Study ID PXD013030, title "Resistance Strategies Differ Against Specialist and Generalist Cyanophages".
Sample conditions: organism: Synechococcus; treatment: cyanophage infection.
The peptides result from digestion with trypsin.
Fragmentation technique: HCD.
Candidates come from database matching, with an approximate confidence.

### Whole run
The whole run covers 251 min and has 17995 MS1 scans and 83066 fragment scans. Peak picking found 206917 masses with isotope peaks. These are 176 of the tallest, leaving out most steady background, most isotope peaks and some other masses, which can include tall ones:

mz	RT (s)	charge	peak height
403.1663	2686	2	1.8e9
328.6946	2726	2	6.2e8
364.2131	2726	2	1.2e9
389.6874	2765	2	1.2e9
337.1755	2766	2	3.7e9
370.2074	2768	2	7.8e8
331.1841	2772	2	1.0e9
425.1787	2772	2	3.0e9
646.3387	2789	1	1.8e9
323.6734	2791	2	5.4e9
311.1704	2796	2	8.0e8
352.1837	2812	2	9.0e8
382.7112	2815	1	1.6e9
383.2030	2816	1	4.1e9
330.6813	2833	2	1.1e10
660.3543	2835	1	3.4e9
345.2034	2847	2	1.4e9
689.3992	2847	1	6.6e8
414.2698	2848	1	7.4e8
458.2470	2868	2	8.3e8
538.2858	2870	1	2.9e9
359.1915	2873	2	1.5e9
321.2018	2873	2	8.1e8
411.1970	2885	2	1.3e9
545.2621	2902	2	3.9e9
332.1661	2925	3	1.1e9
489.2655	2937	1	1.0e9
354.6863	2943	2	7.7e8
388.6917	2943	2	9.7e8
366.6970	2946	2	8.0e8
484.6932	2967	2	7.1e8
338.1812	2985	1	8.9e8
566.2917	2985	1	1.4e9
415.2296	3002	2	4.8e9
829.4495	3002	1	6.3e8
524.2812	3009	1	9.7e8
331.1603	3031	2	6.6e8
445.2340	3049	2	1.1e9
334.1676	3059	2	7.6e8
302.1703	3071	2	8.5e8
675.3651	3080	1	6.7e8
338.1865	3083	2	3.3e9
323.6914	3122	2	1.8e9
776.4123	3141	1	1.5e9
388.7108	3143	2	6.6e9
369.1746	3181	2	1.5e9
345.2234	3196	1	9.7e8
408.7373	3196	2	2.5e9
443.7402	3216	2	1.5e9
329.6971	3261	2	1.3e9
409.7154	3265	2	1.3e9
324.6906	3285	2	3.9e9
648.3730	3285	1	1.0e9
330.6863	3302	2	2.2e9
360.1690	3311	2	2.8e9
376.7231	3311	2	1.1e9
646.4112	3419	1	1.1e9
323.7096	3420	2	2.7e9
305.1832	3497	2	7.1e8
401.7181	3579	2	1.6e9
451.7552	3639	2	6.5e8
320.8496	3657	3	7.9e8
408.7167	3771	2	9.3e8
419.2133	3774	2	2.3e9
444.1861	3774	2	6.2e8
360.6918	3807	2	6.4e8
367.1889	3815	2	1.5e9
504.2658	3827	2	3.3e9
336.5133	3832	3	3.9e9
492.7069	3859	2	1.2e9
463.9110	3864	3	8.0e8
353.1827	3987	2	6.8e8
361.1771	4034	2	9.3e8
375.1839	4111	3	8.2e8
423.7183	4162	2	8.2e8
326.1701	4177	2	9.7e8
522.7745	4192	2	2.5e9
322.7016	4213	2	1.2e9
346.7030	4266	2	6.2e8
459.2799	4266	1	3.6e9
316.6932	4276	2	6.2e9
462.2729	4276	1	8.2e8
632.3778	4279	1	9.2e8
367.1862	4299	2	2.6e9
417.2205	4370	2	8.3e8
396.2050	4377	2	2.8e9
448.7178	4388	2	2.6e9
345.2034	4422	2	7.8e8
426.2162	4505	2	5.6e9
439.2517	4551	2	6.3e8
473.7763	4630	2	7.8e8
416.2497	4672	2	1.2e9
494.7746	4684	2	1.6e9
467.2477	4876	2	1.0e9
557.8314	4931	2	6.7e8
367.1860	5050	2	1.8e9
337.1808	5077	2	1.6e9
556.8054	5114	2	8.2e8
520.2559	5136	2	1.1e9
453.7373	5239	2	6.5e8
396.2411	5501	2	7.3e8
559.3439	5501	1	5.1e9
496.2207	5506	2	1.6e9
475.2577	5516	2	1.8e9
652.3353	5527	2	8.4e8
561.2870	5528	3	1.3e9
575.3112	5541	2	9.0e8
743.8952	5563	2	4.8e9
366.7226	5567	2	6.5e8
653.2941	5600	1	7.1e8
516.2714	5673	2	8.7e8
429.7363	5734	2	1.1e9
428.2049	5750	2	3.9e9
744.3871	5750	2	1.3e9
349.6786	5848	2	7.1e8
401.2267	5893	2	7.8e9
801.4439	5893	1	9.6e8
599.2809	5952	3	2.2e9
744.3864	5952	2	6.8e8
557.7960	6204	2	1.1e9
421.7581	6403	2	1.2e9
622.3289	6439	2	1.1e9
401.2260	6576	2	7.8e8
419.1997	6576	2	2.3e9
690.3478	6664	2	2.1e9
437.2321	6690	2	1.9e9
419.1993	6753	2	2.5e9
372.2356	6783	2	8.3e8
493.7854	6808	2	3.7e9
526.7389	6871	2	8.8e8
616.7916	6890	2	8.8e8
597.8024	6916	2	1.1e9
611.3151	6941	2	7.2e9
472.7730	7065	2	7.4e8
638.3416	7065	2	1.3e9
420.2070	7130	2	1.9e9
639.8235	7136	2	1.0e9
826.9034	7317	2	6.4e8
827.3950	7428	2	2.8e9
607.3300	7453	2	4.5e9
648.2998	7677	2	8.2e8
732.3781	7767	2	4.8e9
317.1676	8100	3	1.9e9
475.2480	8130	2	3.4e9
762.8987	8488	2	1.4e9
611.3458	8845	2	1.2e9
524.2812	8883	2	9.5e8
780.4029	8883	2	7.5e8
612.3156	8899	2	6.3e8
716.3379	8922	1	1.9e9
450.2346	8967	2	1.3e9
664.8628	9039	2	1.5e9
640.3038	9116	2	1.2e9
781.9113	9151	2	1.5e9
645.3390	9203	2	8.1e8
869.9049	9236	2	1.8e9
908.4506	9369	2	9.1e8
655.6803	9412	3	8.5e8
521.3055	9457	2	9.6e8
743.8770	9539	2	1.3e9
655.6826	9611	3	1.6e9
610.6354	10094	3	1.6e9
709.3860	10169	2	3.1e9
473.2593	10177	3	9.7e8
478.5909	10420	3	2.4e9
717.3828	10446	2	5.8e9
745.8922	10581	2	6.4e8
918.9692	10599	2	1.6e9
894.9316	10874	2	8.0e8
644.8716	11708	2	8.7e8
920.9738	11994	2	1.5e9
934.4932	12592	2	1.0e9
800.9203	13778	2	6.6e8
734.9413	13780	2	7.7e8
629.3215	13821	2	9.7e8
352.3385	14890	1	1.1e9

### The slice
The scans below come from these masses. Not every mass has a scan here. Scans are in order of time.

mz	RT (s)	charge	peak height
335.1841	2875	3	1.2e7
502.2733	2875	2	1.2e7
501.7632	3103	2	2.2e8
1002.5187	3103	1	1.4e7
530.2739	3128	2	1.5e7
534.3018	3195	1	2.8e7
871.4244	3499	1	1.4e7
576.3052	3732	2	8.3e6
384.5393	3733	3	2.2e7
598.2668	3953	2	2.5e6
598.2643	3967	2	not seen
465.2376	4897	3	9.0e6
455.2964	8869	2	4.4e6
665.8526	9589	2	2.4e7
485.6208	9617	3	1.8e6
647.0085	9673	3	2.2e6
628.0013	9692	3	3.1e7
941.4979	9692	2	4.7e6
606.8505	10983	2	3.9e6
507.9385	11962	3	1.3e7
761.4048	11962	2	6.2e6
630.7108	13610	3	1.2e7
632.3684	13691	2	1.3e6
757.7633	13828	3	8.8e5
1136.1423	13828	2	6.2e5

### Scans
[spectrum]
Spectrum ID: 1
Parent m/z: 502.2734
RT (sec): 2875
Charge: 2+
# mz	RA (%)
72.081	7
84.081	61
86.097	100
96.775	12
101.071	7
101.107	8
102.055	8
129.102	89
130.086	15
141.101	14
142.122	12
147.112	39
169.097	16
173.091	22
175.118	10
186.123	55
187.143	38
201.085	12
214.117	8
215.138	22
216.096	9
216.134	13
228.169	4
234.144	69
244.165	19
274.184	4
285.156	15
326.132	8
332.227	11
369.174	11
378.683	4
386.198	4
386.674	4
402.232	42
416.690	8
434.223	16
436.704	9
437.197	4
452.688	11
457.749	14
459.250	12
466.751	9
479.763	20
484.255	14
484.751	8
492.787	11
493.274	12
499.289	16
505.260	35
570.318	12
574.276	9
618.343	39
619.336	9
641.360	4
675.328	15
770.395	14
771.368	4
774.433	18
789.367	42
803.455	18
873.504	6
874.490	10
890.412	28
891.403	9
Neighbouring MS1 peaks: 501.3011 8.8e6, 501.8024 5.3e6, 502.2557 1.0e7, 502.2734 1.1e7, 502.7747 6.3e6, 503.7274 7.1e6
Peptide: AEK[+57.0215]IAAESK (confidence 90%)
Ions assigned: immonium K-NH3 84.081 | immonium L/I 86.097 | immonium K 101.107 | immonium E 102.055 | y1-H2O 129.102 | y1-NH3 130.086 | y1 147.112 | a2 173.091 | b2 201.085 | y2-H2O 216.134 | y2 234.144 | b3-NH3 369.174 | b3 386.198 | y7 2+ 402.232 | y4 434.223 | y8-H2O 2+ 457.749 | y8 2+ 466.751 | precursor-H2O 2+ 493.274 | b4 499.289 | y5 505.260 | b5 570.318 | y6 618.343 | b6 641.360 | b7 770.395 | y7 803.455

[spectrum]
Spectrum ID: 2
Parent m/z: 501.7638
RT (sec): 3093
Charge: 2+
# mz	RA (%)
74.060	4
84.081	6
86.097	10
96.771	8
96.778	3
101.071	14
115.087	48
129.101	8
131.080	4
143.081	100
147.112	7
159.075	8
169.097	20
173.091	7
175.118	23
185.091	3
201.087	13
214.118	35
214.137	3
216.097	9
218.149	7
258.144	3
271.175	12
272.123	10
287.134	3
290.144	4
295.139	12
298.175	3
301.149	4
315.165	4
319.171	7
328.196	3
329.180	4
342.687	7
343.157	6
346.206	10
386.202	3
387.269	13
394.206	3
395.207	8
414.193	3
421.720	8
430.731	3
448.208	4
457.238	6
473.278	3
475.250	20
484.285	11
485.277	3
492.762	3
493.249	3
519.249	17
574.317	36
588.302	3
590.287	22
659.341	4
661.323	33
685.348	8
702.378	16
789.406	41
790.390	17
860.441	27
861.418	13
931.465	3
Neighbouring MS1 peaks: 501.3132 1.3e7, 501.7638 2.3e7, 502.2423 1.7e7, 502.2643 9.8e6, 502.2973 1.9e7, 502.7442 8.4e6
Peptide: AAASQVEQAK (confidence 99%)
Ions assigned: immonium K-NH3 84.081 | immonium Q 101.071 | a2 115.087 | y1-H2O 129.101 | internal-AS-CO 131.080 | b2 143.081 | y1 147.112 | internal-AS 159.075 | b3 214.118 | internal-SQ 216.097 | y2 218.149 | internal-ASQ 287.134 | b4 301.149 | internal-SQV 315.165 | y3-H2O 328.196 | y3-NH3 329.180 | y6-H2O 2+ 342.687 | y3 346.206 | y7-H2O 2+ 386.202 | y7 2+ 395.207 | y8-H2O 2+ 421.720 | y4-H2O 457.238 | y4 475.250 | precursor-H2O 2+ 492.762 | precursor-NH3 2+ 493.249 | y5 574.317 | y6-NH3 685.348 | y6 702.378 | y7 789.406 | y8 860.441

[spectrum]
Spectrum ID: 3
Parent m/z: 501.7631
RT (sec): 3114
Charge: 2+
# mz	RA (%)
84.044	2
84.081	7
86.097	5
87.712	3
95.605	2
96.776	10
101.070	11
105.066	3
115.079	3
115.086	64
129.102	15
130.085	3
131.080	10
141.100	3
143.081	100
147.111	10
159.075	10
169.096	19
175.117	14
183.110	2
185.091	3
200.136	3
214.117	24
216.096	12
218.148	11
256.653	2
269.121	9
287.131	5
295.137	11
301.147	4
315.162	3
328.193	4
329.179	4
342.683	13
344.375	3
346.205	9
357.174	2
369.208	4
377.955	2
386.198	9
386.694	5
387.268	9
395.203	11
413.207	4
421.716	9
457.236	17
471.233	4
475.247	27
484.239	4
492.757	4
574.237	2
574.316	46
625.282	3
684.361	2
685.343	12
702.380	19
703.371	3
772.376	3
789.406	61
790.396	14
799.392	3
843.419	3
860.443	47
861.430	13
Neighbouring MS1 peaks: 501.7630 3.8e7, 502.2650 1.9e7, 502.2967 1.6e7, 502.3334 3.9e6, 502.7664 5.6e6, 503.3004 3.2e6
The same precursor as scan 2 and at about the same time. Recurring here: scan 2's y2, y3, y4, y5, y6, y7, y7 2+ and y8.
Peptide: AAASQVEQAK (confidence 99%)
Ions assigned: immonium E-H2O 84.044 | immonium K-NH3 84.081 | immonium Q 101.070 | a2 115.086 | y1-H2O 129.102 | y1-NH3 130.085 | internal-AS-CO 131.080 | b2 143.081 | y1 147.111 | internal-AS 159.075 | y2-H2O 200.136 | b3 214.117 | internal-SQ 216.096 | y2 218.148 | internal-ASQ-H2O 269.121 | internal-ASQ 287.131 | b4 301.147 | internal-SQV 315.162 | y3-H2O 328.193 | y3-NH3 329.179 | y6-H2O 2+ 342.683 | y3 346.205 | internal-QVE 357.174 | y7-H2O 2+ 386.198 | y7-NH3 2+ 386.694 | y7 2+ 395.203 | y8-H2O 2+ 421.716 | y4-H2O 457.236 | y4 475.247 | precursor-H2O 2+ 492.757 | y5 574.316 | y6-H2O 684.361 | y6-NH3 685.343 | y6 702.380 | y7-NH3 772.376 | y7 789.406 | y8-NH3 843.419 | y8 860.443

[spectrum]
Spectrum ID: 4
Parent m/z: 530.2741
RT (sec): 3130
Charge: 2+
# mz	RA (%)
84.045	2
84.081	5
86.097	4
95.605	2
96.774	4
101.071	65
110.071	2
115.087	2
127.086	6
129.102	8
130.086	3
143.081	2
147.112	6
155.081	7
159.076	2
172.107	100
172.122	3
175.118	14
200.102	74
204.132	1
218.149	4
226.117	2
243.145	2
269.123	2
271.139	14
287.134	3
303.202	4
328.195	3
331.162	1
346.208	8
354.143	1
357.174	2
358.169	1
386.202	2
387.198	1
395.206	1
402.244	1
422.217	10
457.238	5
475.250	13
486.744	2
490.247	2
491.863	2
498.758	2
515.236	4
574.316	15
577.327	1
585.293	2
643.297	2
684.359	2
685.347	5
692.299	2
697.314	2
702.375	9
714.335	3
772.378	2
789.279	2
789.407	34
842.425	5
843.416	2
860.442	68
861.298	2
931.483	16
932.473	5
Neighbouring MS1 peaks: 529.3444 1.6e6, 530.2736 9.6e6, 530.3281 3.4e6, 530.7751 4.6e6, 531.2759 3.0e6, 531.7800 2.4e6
Against scan 2, the neutral mass is about 57.02 Da heavier. Shared peaks include that scan's y2, y3, y4, y5, y6, y7, y7 2+ and y8. Shifted by that mass: scan 2's b2 to 200.102, b3 to 271.139, b4 to 358.169.
Peptide: [+57.0215]-AAASQVEQAK (confidence 80%); alternatively other (confidence 20%)
Ions assigned: immonium E-H2O 84.045 | immonium K-NH3 84.081 | a1 101.071 | internal-AA-CO 115.087 | y1-H2O 129.102 | y1-NH3 130.086 | internal-AA 143.081 | y1 147.112 | internal-AS 159.076 | a2 172.107 | b2 200.102 | y2 218.149 | a3 243.145 | internal-ASQ-H2O 269.123 | b3 271.139 | internal-ASQ 287.134 | y3-H2O 328.195 | y3 346.208 | internal-QVE 357.174 | b4 358.169 | y7-H2O 2+ 386.202 | y7 2+ 395.206 | y8-NH3 2+ 422.217 | y4-H2O 457.238 | y4 475.250 | y5 574.316 | b6 585.293 | y6-H2O 684.359 | y6-NH3 685.347 | b7-NH3 697.314 | y6 702.375 | b7 714.335 | y7-NH3 772.378 | y7 789.407 | y8-H2O 842.425 | y8-NH3 843.416 | y8 860.442 | y9 931.483

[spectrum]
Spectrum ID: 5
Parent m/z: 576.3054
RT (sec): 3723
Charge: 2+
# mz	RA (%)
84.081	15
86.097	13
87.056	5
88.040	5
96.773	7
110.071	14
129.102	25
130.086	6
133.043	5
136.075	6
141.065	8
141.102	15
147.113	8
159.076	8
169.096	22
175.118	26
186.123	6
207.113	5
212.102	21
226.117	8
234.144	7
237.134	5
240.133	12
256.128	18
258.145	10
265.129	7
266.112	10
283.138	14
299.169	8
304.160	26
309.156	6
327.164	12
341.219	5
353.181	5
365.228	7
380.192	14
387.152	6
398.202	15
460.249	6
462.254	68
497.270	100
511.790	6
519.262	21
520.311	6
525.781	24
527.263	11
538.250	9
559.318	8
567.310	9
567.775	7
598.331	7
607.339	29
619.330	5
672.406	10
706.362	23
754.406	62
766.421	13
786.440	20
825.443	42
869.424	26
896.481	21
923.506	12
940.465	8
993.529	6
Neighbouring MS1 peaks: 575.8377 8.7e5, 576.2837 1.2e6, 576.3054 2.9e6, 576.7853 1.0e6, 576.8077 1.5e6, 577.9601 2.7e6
Peptide: TGPAAFSTK[+57.0215]SK (confidence 75%); alternatively other (confidence 25%)
Ions assigned: immonium K-NH3 84.081 | y1-H2O 129.102 | y1-NH3 130.086 | b2-H2O 141.065 | internal-PA-CO 141.102 | y1 147.113 | b2 159.076 | internal-PA 169.096 | internal-GPA 226.117 | y2 234.144 | internal-PAA 240.133 | b3 256.128 | a4 299.169 | b4-H2O 309.156 | b4 327.164 | b5-H2O 380.192 | b5 398.202 | y9 2+ 497.270 | y4 520.311 | y10 2+ 525.781 | b6-H2O 527.263 | y5 607.339 | y6 754.406 | y7 825.443 | y8 896.481 | y9 993.529

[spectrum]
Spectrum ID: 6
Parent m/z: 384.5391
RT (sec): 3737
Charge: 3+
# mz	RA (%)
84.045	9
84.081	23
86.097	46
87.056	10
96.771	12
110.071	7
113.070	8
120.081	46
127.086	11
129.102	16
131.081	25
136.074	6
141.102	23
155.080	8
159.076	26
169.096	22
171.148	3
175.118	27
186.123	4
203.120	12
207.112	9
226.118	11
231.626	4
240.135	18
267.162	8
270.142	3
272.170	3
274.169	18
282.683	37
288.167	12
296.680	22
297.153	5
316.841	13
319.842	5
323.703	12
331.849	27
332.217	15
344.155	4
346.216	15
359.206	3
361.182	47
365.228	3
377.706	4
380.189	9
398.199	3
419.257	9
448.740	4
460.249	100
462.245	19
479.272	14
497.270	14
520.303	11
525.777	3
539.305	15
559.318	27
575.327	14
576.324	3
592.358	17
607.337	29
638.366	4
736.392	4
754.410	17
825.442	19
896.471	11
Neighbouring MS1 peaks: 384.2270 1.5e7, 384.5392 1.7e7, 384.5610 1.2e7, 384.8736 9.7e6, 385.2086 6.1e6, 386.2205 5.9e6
Peptide: TGPAAFSTK[+57.0215]SK (confidence 60%); alternatively TGPAAFSTKSK[+57.0215] (confidence 10%); alternatively other (confidence 30%)
These differ only in where the modification sits.
Ions assigned (first sequence): immonium K-NH3 84.081 | immonium F 120.081 | y1-H2O 129.102 | a2 131.081 | b2 159.076 | internal-GPA 226.118 | internal-GPAA 297.153 | y9 3+ 331.849 | y6 2+ 377.706 | b5-H2O 380.189 | b5 398.199 | y3 419.257 | y8 2+ 448.740 | y9 2+ 497.270 | y4 520.303 | y10 2+ 525.777 | y5 607.337 | y6-H2O 736.392 | y6 754.410 | y7 825.442 | y8 896.471

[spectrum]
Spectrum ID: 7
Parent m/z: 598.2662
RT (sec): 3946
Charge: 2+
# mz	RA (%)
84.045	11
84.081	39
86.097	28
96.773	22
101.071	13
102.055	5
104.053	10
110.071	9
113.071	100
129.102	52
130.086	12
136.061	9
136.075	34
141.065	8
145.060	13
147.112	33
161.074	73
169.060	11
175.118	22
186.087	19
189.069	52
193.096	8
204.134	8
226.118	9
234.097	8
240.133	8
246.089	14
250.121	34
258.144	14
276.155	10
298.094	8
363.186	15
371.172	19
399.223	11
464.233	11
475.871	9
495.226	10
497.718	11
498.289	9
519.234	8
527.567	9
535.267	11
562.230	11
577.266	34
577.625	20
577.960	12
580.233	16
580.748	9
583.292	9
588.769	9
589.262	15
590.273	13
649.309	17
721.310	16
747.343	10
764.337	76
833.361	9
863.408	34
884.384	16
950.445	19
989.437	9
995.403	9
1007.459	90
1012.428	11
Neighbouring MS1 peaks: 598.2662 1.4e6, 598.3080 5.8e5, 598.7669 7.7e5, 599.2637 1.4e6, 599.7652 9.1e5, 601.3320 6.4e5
Peptide: GMGSVDNATSEK (confidence 99%)
Ions assigned: immonium E-H2O 84.045 | immonium K-NH3 84.081 | immonium E 102.055 | immonium M 104.053 | y1-H2O 129.102 | y1-NH3 130.086 | internal-GS 145.060 | y1 147.112 | a2 161.074 | internal-NA 186.087 | b2 189.069 | b3 246.089 | y2-H2O 258.144 | y2 276.155 | y3 363.186 | y4 464.233 | y10-H2O 2+ 495.226 | y5 535.267 | precursor-H2O 2+ 589.262 | y6 649.309 | y7 764.337 | y8 863.408 | y9 950.445 | y10-H2O 989.437 | y10 1007.459

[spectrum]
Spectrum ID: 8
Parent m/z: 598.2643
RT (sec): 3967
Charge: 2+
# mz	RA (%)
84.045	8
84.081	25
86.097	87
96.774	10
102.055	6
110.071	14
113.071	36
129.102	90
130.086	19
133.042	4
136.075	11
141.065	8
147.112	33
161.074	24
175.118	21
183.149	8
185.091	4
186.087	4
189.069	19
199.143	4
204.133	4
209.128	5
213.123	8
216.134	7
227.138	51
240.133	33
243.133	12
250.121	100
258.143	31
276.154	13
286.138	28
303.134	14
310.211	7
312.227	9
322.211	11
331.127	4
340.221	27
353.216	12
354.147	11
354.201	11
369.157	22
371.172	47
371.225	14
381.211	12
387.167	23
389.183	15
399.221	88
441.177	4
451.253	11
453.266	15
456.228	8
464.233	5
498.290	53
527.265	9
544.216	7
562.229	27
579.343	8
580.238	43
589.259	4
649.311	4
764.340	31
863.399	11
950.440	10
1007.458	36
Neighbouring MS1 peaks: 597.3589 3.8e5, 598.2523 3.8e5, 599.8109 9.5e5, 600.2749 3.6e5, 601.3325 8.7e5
Same precursor as scan 7 and at about the same time. Shared peaks include that scan's y1, y2, y4, y6, y7, y8, y9 and y10.
Peptide: GMGSVDNATSEK (confidence 99%)
Ions assigned: immonium E-H2O 84.045 | immonium K-NH3 84.081 | immonium E 102.055 | y1-H2O 129.102 | y1-NH3 130.086 | y1 147.112 | a2 161.074 | b2 189.069 | y2-H2O 258.143 | y2 276.154 | y4 464.233 | precursor-H2O 2+ 589.259 | y6 649.311 | y7 764.340 | y8 863.399 | y9 950.440 | y10 1007.458

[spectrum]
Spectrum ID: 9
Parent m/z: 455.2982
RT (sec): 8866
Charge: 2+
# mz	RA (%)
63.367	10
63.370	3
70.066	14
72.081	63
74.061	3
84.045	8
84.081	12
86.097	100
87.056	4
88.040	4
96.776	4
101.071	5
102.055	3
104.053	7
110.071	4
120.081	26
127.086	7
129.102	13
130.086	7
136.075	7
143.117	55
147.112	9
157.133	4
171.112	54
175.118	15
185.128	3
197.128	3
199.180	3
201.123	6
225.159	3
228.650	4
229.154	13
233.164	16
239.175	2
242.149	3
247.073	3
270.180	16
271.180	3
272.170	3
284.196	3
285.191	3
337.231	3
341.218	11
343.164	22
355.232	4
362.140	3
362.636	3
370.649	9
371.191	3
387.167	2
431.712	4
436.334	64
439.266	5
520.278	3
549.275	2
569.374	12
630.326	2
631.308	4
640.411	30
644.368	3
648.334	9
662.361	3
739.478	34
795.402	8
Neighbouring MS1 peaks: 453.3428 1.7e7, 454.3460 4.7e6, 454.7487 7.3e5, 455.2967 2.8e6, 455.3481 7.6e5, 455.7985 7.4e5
Peptide: AVVAIPAIR (confidence 65%); alternatively other (confidence 35%)
Ions assigned: immonium P 70.066 | immonium V 72.081 | immonium L/I 86.097 | a2 143.117 | internal-AI-CO 157.133 | b2 171.112 | y1 175.118 | internal-AI 185.128 | y4 2+ 228.650 | b3 270.180 | internal-VAI 284.196 | y5 2+ 285.191 | b4 341.218 | y4-NH3 439.266 | y5 569.374 | y6 640.411 | y7 739.478

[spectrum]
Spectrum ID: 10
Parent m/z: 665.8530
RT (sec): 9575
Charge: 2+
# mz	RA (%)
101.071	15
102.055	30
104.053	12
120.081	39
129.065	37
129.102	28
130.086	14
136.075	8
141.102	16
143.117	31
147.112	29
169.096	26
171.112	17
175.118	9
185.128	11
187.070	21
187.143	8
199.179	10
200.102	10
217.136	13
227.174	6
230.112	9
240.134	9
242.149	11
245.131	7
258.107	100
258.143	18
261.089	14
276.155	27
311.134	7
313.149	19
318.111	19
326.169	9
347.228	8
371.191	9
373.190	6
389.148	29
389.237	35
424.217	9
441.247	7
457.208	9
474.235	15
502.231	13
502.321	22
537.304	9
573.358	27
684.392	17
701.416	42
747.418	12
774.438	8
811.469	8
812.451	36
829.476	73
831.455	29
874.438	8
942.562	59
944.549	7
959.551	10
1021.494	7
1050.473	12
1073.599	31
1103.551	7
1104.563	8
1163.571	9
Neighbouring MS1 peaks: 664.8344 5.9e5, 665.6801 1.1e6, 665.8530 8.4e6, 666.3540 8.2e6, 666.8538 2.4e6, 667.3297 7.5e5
Peptide: AGEMLQQALLEK (confidence 99%)
Ions assigned: a2 101.071 | immonium E 102.055 | immonium M 104.053 | b2 129.065 | y1-H2O 129.102 | y1-NH3 130.086 | y1 147.112 | internal-AL 185.128 | internal-GE 187.070 | internal-LL-CO 199.179 | internal-QA 200.102 | internal-ML-CO 217.136 | internal-LL 227.174 | a3 230.112 | internal-LQ 242.149 | internal-ML 245.131 | b3 258.107 | y2-H2O 258.143 | internal-EM 261.089 | y2 276.155 | internal-GEM 318.111 | internal-MLQ 373.190 | b4 389.148 | y3 389.237 | internal-LQQA 441.247 | a5 474.235 | b5 502.231 | y4 502.321 | y9 2+ 537.304 | y5 573.358 | y6-NH3 684.392 | y6 701.416 | y7-H2O 811.469 | y7-NH3 812.451 | y7 829.476 | y8 942.562 | y9 1073.599

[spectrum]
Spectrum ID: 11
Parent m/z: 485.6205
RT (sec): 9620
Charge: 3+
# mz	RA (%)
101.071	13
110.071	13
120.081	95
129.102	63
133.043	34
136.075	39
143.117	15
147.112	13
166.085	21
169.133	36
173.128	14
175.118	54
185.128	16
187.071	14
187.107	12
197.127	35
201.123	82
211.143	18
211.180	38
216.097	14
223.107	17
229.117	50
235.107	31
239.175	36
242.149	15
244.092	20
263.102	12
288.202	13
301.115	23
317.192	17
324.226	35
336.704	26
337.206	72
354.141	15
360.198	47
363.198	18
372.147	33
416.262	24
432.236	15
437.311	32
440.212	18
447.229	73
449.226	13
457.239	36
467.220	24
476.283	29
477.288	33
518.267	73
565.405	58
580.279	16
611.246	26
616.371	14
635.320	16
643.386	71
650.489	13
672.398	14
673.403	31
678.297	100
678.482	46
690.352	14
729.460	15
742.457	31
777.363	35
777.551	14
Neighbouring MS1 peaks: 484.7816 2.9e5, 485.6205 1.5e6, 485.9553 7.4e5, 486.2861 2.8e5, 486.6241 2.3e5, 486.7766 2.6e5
Peptide: KLPLLIVC[+57.0215]ASGGAR (confidence 99%)
Ions assigned: immonium C(cam) 133.043 | y1 175.118 | internal-ASG 216.097 | internal-LPL 324.226 | y4 360.198 | internal-LPLL 437.311 | y5 447.229 | y6 518.267 | b5 565.405 | a6 650.489 | y7 678.297 | b6 678.482 | y8 777.363 | b7 777.551

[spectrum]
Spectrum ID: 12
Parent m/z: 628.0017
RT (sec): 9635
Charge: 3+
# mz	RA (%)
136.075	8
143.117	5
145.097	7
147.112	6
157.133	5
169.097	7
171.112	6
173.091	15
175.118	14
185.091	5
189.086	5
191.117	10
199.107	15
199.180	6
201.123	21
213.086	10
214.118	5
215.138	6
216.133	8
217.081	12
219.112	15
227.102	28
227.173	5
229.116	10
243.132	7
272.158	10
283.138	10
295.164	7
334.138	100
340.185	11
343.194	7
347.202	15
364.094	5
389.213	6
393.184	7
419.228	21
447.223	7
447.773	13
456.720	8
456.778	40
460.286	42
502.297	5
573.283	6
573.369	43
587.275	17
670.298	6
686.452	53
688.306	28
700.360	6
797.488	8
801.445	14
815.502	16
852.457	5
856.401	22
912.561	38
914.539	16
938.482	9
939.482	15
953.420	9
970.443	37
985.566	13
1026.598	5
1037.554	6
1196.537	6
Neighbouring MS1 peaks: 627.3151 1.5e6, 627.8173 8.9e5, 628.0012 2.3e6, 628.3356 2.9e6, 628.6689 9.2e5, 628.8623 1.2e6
Peptide: SKLEDDPANPELILTAR (confidence 99%)
Ions assigned: internal-TA-CO 145.097 | internal-PA 169.097 | internal-TA 173.091 | y1 175.118 | internal-DP-CO 185.091 | b2-NH3 199.107 | internal-LI-CO 199.180 | internal-DP 213.086 | internal-LT 215.138 | b2 216.133 | internal-PE 227.102 | internal-LI 227.173 | internal-LE 243.132 | internal-PAN 283.138 | internal-PEL 340.185 | y3 347.202 | b7 2+ 393.184 | y8-H2O 2+ 447.773 | y8 2+ 456.778 | y4 460.286 | b5 573.283 | y5 573.369 | b6-H2O 670.298 | y6 686.452 | b6 688.306 | y7-H2O 797.488 | y7 815.502 | b8 856.401 | b9-NH3 953.420 | b9 970.443 | y9 1026.598 | b11 1196.537

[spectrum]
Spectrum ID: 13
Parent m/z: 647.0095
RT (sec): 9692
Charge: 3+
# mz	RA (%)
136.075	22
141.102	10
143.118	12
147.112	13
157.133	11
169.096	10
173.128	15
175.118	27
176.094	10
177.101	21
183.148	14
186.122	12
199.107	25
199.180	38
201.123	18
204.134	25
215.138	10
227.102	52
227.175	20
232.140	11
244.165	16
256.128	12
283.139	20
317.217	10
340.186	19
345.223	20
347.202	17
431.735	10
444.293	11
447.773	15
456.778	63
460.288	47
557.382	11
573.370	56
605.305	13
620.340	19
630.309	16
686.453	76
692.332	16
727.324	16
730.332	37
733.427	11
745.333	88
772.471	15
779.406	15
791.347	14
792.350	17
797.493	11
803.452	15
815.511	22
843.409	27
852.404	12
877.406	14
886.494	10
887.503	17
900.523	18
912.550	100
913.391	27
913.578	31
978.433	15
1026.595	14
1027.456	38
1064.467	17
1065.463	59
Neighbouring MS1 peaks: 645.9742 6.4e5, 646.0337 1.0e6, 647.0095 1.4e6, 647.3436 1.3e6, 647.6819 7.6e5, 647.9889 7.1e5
Peptide: SK[+57.0215]LEDDPANPELILTAR (confidence 35%); alternatively [+57.0215]-SKLEDDPANPELILTAR (confidence 20%); alternatively SKLE[+57.0215]DDPANPELILTAR (confidence 10%); alternatively SKLED[+57.0215]DPANPELILTAR (confidence 5%); alternatively other (confidence 30%)
These differ only in where the modification sits.
Ions assigned (first sequence): internal-PA-CO 141.102 | internal-PA 169.096 | y1 175.118 | internal-PE-CO 199.107 | internal-LI-CO 199.180 | internal-LT 215.138 | internal-PE 227.102 | internal-LI 227.175 | b2-NH3 256.128 | internal-PAN 283.139 | internal-PEL 340.186 | y3 347.202 | y8-H2O 2+ 447.773 | y8 2+ 456.778 | y4 460.288 | y5 573.370 | b5 630.309 | y6 686.453 | b6-H2O 727.324 | b6 745.333 | y7-H2O 797.493 | y8 912.550 | y9 1026.595 | b9 1027.456

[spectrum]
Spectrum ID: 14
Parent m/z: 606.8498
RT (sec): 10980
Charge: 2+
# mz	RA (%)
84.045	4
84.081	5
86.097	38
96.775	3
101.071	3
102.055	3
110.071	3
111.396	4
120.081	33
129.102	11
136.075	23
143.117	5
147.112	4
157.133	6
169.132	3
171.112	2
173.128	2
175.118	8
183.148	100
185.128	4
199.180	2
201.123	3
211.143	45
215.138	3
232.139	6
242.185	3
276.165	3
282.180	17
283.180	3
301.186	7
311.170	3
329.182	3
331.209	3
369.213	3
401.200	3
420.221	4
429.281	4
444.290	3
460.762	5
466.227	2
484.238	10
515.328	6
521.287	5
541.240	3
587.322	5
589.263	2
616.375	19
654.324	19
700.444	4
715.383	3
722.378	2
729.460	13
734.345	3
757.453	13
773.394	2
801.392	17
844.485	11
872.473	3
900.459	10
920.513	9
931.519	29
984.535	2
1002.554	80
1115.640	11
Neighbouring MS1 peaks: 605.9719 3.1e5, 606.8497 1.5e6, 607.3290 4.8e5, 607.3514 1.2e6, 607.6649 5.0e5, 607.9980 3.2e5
Peptide: unknown

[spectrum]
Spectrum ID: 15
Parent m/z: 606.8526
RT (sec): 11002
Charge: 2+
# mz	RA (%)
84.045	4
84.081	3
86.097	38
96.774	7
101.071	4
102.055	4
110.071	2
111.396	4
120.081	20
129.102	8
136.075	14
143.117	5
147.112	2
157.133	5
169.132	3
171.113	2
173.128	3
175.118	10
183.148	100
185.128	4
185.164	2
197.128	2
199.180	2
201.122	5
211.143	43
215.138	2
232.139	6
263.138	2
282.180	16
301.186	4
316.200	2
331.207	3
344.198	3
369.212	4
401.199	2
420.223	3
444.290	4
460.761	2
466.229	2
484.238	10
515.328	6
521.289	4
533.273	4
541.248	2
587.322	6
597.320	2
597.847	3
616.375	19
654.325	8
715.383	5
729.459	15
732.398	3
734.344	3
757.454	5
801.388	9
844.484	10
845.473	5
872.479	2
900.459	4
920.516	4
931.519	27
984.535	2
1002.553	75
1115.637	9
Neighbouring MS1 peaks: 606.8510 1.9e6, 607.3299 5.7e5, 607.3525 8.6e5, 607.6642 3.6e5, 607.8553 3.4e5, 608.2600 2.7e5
Peptide: unidentified

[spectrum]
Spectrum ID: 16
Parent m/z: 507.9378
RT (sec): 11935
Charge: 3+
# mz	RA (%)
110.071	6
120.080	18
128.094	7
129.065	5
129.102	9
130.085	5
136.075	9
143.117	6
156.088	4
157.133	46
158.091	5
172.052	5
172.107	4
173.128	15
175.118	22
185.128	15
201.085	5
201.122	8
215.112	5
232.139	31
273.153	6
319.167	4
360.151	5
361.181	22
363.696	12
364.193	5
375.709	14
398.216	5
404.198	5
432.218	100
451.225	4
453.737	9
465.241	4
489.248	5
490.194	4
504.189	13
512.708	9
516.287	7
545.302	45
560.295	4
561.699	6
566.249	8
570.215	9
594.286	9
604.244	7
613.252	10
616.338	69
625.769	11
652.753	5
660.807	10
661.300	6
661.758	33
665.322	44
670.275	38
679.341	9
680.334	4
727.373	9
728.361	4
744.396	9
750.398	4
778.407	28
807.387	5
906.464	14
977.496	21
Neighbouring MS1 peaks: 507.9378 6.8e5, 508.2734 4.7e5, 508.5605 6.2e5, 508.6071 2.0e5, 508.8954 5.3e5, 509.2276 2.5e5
Peptide: VDLHEAIQAIAEGR (confidence 99%)
Ions assigned: immonium H 110.071 | internal-AI-CO 157.133 | y1-NH3 158.091 | y1 175.118 | internal-AI 185.128 | internal-EA 201.085 | y2-NH3 215.112 | y2 232.139 | y5 2+ 273.153 | y3 361.181 | y7-H2O 2+ 363.696 | y4 432.218 | internal-LHEA 451.225 | b8 2+ 453.737 | b4 465.241 | y5 545.302 | b5 594.286 | y6 616.338 | b6 665.322 | y7-NH3 727.373 | y7 744.396 | b7 778.407 | b8 906.464 | b9 977.496

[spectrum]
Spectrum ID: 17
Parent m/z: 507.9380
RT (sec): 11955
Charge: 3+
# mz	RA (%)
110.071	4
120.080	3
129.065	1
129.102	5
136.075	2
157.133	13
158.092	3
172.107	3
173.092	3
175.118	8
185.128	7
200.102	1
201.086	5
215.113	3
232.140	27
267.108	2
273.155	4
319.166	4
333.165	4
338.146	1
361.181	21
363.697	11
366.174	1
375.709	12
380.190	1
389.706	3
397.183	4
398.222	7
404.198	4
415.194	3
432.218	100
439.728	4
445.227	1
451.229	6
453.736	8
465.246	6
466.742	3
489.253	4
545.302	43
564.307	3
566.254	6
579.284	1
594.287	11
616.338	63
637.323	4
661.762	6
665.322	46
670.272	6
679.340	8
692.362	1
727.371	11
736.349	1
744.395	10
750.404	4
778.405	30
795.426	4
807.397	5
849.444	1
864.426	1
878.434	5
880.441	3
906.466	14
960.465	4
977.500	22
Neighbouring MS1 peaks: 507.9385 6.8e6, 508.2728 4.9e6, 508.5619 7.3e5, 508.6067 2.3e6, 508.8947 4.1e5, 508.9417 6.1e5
The same precursor as scan 16 and at about the same time. The peaks in common include scan 16's y1, y2, y3, y4, y5, y5 2+, y6 and y7.
Peptide: VDLHEAIQAIAEGR (confidence 99%)
Ions assigned: immonium H 110.071 | internal-AI-CO 157.133 | y1-NH3 158.092 | internal-QA-CO 172.107 | internal-EA-CO 173.092 | y1 175.118 | internal-AI 185.128 | internal-QA 200.102 | internal-EA 201.086 | y2-NH3 215.113 | y2 232.140 | internal-HE 267.108 | y5 2+ 273.155 | b6 2+ 333.165 | internal-HEA 338.146 | y3 361.181 | y7-H2O 2+ 363.697 | internal-DLH 366.174 | internal-LHE 380.190 | b7 2+ 389.706 | y4-NH3 415.194 | y4 432.218 | internal-LHEA 451.229 | b8 2+ 453.736 | b4 465.246 | b9 2+ 489.253 | y5 545.302 | b5 594.287 | y6 616.338 | b12-NH3 2+ 637.323 | b6 665.322 | y7-NH3 727.371 | y7 744.395 | b7 778.405 | b8 906.466 | b9 977.500

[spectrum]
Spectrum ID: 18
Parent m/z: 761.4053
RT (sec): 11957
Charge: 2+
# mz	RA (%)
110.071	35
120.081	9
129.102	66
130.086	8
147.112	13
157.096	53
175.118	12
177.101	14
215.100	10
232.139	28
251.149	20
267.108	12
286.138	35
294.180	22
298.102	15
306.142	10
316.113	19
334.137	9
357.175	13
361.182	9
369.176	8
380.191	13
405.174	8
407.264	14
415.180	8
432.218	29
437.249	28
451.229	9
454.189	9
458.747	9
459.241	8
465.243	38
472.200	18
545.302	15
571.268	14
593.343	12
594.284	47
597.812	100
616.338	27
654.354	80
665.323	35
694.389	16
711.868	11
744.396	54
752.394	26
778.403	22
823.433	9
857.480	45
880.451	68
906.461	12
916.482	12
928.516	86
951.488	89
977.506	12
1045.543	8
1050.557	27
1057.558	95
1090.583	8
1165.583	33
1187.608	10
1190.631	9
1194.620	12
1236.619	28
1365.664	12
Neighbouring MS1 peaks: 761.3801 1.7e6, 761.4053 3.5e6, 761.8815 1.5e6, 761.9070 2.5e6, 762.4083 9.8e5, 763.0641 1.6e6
Same neutral mass as scan 17, at another charge and at about the same time. Shared peaks include scan 17's b9, y1, y2, y3, y4, y5, y6 and y7.
Peptide: VDLHEAIQAIAEGR (confidence 99%)
Ions assigned: immonium H 110.071 | y1 175.118 | b2 215.100 | y2 232.139 | internal-LH 251.149 | internal-HE 267.108 | y3 361.182 | internal-LHE 380.191 | y4 432.218 | a4 437.249 | internal-LHEA 451.229 | b4 465.243 | y5 545.302 | b5 594.284 | y11 2+ 597.812 | y6 616.338 | y12 2+ 654.354 | b6 665.323 | y13 2+ 711.868 | y7 744.396 | precursor-H2O 2+ 752.394 | b7 778.403 | y8 857.480 | b8 906.461 | y9 928.516 | b9 977.506 | y10 1057.558 | b10 1090.583 | y11 1194.620

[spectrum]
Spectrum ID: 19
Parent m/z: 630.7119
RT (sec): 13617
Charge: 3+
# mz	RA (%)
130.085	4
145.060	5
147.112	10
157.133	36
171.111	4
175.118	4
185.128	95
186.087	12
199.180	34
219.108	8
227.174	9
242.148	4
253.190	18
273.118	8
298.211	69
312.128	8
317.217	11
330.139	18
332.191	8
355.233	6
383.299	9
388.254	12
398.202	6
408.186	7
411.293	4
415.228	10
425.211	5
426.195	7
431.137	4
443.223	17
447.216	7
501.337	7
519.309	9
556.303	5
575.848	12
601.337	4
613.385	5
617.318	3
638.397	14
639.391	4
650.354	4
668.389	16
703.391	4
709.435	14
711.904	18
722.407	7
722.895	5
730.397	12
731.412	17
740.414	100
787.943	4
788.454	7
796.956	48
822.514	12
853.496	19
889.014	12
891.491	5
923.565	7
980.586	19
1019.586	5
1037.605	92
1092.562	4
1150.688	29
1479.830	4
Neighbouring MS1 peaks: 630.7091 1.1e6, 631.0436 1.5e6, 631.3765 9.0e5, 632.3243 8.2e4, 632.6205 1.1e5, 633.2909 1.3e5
Peptide: none found

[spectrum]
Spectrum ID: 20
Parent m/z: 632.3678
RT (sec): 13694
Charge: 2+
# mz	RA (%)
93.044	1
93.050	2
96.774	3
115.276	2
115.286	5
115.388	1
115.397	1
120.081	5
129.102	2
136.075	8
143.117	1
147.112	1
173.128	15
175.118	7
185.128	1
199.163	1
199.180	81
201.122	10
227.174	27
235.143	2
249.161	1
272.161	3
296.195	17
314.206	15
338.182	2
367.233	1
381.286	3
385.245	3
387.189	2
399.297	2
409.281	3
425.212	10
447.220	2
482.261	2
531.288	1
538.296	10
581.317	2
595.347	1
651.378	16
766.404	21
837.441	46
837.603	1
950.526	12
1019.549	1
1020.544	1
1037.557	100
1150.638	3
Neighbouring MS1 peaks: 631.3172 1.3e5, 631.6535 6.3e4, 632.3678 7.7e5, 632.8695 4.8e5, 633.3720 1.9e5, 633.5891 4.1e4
Peptide: LISIADLISYR (confidence 50%); alternatively IISIADLISYR (confidence 50%)
These differ only by I and L, which have the same mass.
Ions assigned (first sequence): immonium Y 136.075 | internal-IS-CO 173.128 | y1 175.118 | internal-IA 185.128 | a2 199.180 | internal-IS 201.122 | b2 227.174 | internal-SIA 272.161 | b3-H2O 296.195 | b3 314.206 | y2 338.182 | internal-ISIA 385.245 | internal-SIAD 387.189 | b4-H2O 409.281 | y3 425.212 | y4 538.296 | b6-H2O 595.347 | y5 651.378 | y6 766.404 | y7 837.441 | y8 950.526 | y9-H2O 1019.549 | y9-H2O 13C 1020.544 | y9 1037.557 | y10 1150.638

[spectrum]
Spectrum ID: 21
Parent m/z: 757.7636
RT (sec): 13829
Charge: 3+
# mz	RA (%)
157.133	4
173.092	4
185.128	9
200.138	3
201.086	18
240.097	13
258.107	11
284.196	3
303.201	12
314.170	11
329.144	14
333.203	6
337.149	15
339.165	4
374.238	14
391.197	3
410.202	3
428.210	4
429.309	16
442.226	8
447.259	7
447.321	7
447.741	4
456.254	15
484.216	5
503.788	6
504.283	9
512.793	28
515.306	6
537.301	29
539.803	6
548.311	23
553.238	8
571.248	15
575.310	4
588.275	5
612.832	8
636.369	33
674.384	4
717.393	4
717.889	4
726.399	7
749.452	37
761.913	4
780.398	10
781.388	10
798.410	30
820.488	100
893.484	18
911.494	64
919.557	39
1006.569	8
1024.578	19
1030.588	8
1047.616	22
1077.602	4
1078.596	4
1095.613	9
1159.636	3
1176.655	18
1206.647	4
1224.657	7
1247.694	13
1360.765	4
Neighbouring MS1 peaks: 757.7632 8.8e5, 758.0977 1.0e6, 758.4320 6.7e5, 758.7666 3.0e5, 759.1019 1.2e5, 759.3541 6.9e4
Peptide: QPQFSPLILAEQVAIVYAGVK (confidence 99%)
Ions assigned: internal-LA-CO 157.133 | internal-AE-CO 173.092 | internal-LA 185.128 | internal-AE 201.086 | internal-EQ-H2O 240.097 | internal-EQ 258.107 | internal-VAI 284.196 | y3 303.201 | internal-LAE 314.170 | internal-AEQ 329.144 | b3-NH3 337.149 | y4 374.238 | internal-VYAG 391.197 | internal-AEQV 428.210 | internal-LAEQ 442.226 | internal-AIVY 447.259 | b4-NH3 484.216 | y5 537.301 | b5-NH3 571.248 | b5 588.275 | y6 636.369 | y7 749.452 | b7-H2O 780.398 | b7-NH3 781.388 | b7 798.410 | y8 820.488 | b8-H2O 893.484 | b8 911.494 | y9 919.557 | b9-H2O 1006.569 | b9 1024.578 | y10-NH3 1030.588 | y10 1047.616 | b10-H2O 1077.602 | b10-NH3 1078.596 | b10 1095.613 | y11-NH3 1159.636 | y11 1176.655 | b11-H2O 1206.647 | b11 1224.657 | y12 1247.694 | y13 1360.765

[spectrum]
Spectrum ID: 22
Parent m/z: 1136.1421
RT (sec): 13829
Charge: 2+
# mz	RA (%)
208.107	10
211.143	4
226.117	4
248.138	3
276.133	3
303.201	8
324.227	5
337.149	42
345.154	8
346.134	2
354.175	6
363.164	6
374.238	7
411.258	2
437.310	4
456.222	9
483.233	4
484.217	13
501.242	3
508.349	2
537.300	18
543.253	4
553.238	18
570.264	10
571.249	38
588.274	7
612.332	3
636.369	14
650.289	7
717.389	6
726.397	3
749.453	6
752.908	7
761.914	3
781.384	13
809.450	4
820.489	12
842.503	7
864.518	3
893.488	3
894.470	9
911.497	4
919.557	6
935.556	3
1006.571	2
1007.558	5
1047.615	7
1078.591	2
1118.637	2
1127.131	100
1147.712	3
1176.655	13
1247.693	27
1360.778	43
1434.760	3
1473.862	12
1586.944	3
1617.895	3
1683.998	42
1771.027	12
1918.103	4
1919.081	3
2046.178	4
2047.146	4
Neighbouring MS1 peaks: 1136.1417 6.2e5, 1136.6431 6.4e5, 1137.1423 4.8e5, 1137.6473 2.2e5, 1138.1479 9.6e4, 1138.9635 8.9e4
The same neutral mass as scan 21, in a different charge state and at about the same time. Recurring here: that scan's y6, y7, y8, y9, y10, y11, y12 and y13.
Peptide: QPQFSPLILAEQVAIVYAGVK (confidence 99%)
Ions assigned: b2-H2O 208.107 | internal-PL 211.143 | b2 226.117 | internal-QF-CO 248.138 | internal-QF 276.133 | y3 303.201 | internal-PLI 324.227 | b3-NH3 337.149 | internal-QFS-H2O 345.154 | b3 354.175 | internal-QFS 363.164 | y4 374.238 | internal-SPLI 411.258 | internal-PLIL 437.310 | b4-H2O 483.233 | b4-NH3 484.217 | b4 501.242 | internal-PLILA 508.349 | y5 537.300 | b5-H2O 570.264 | b5-NH3 571.249 | b5 588.274 | y6 636.369 | y7 749.453 | b7-NH3 781.384 | y8 820.489 | y16 2+ 842.503 | b8-H2O 893.488 | b8-NH3 894.470 | b8 911.497 | y9 919.557 | b9-H2O 1006.571 | b9-NH3 1007.558 | y10 1047.615 | b10-NH3 1078.591 | precursor-H2O 2+ 1127.131 | y11 1176.655 | y12 1247.693 | y13 1360.778 | b13-NH3 1434.760 | y14 1473.862 | y15 1586.944 | b15-H2O 1617.895 | y16 1683.998 | y17 1771.027 | y18 1918.103

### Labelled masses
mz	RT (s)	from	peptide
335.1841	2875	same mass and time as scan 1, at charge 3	AEK[+57.0215]IAAESK
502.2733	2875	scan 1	AEK[+57.0215]IAAESK
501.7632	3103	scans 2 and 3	AAASQVEQAK
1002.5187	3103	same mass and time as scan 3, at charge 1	AAASQVEQAK
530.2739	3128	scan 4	[+57.0215]-AAASQVEQAK (uncertain)
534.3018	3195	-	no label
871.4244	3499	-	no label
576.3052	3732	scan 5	TGPAAFSTK[+57.0215]SK (uncertain)
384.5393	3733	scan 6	TGPAAFSTK[+57.0215]SK (uncertain)
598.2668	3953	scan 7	GMGSVDNATSEK
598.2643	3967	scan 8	GMGSVDNATSEK
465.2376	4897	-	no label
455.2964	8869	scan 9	AVVAIPAIR (uncertain)
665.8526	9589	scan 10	AGEMLQQALLEK
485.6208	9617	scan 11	KLPLLIVC[+57.0215]ASGGAR
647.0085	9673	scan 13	SK[+57.0215]LEDDPANPELILTAR (only a guess)
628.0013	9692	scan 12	SKLEDDPANPELILTAR
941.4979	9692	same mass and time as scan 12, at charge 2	SKLEDDPANPELILTAR
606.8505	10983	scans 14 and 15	no label
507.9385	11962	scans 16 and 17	VDLHEAIQAIAEGR
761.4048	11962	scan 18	VDLHEAIQAIAEGR
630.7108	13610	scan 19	no label
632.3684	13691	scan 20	LISIADLISYR (I or L uncertain)
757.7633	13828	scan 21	QPQFSPLILAEQVAIVYAGVK
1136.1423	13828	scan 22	QPQFSPLILAEQVAIVYAGVK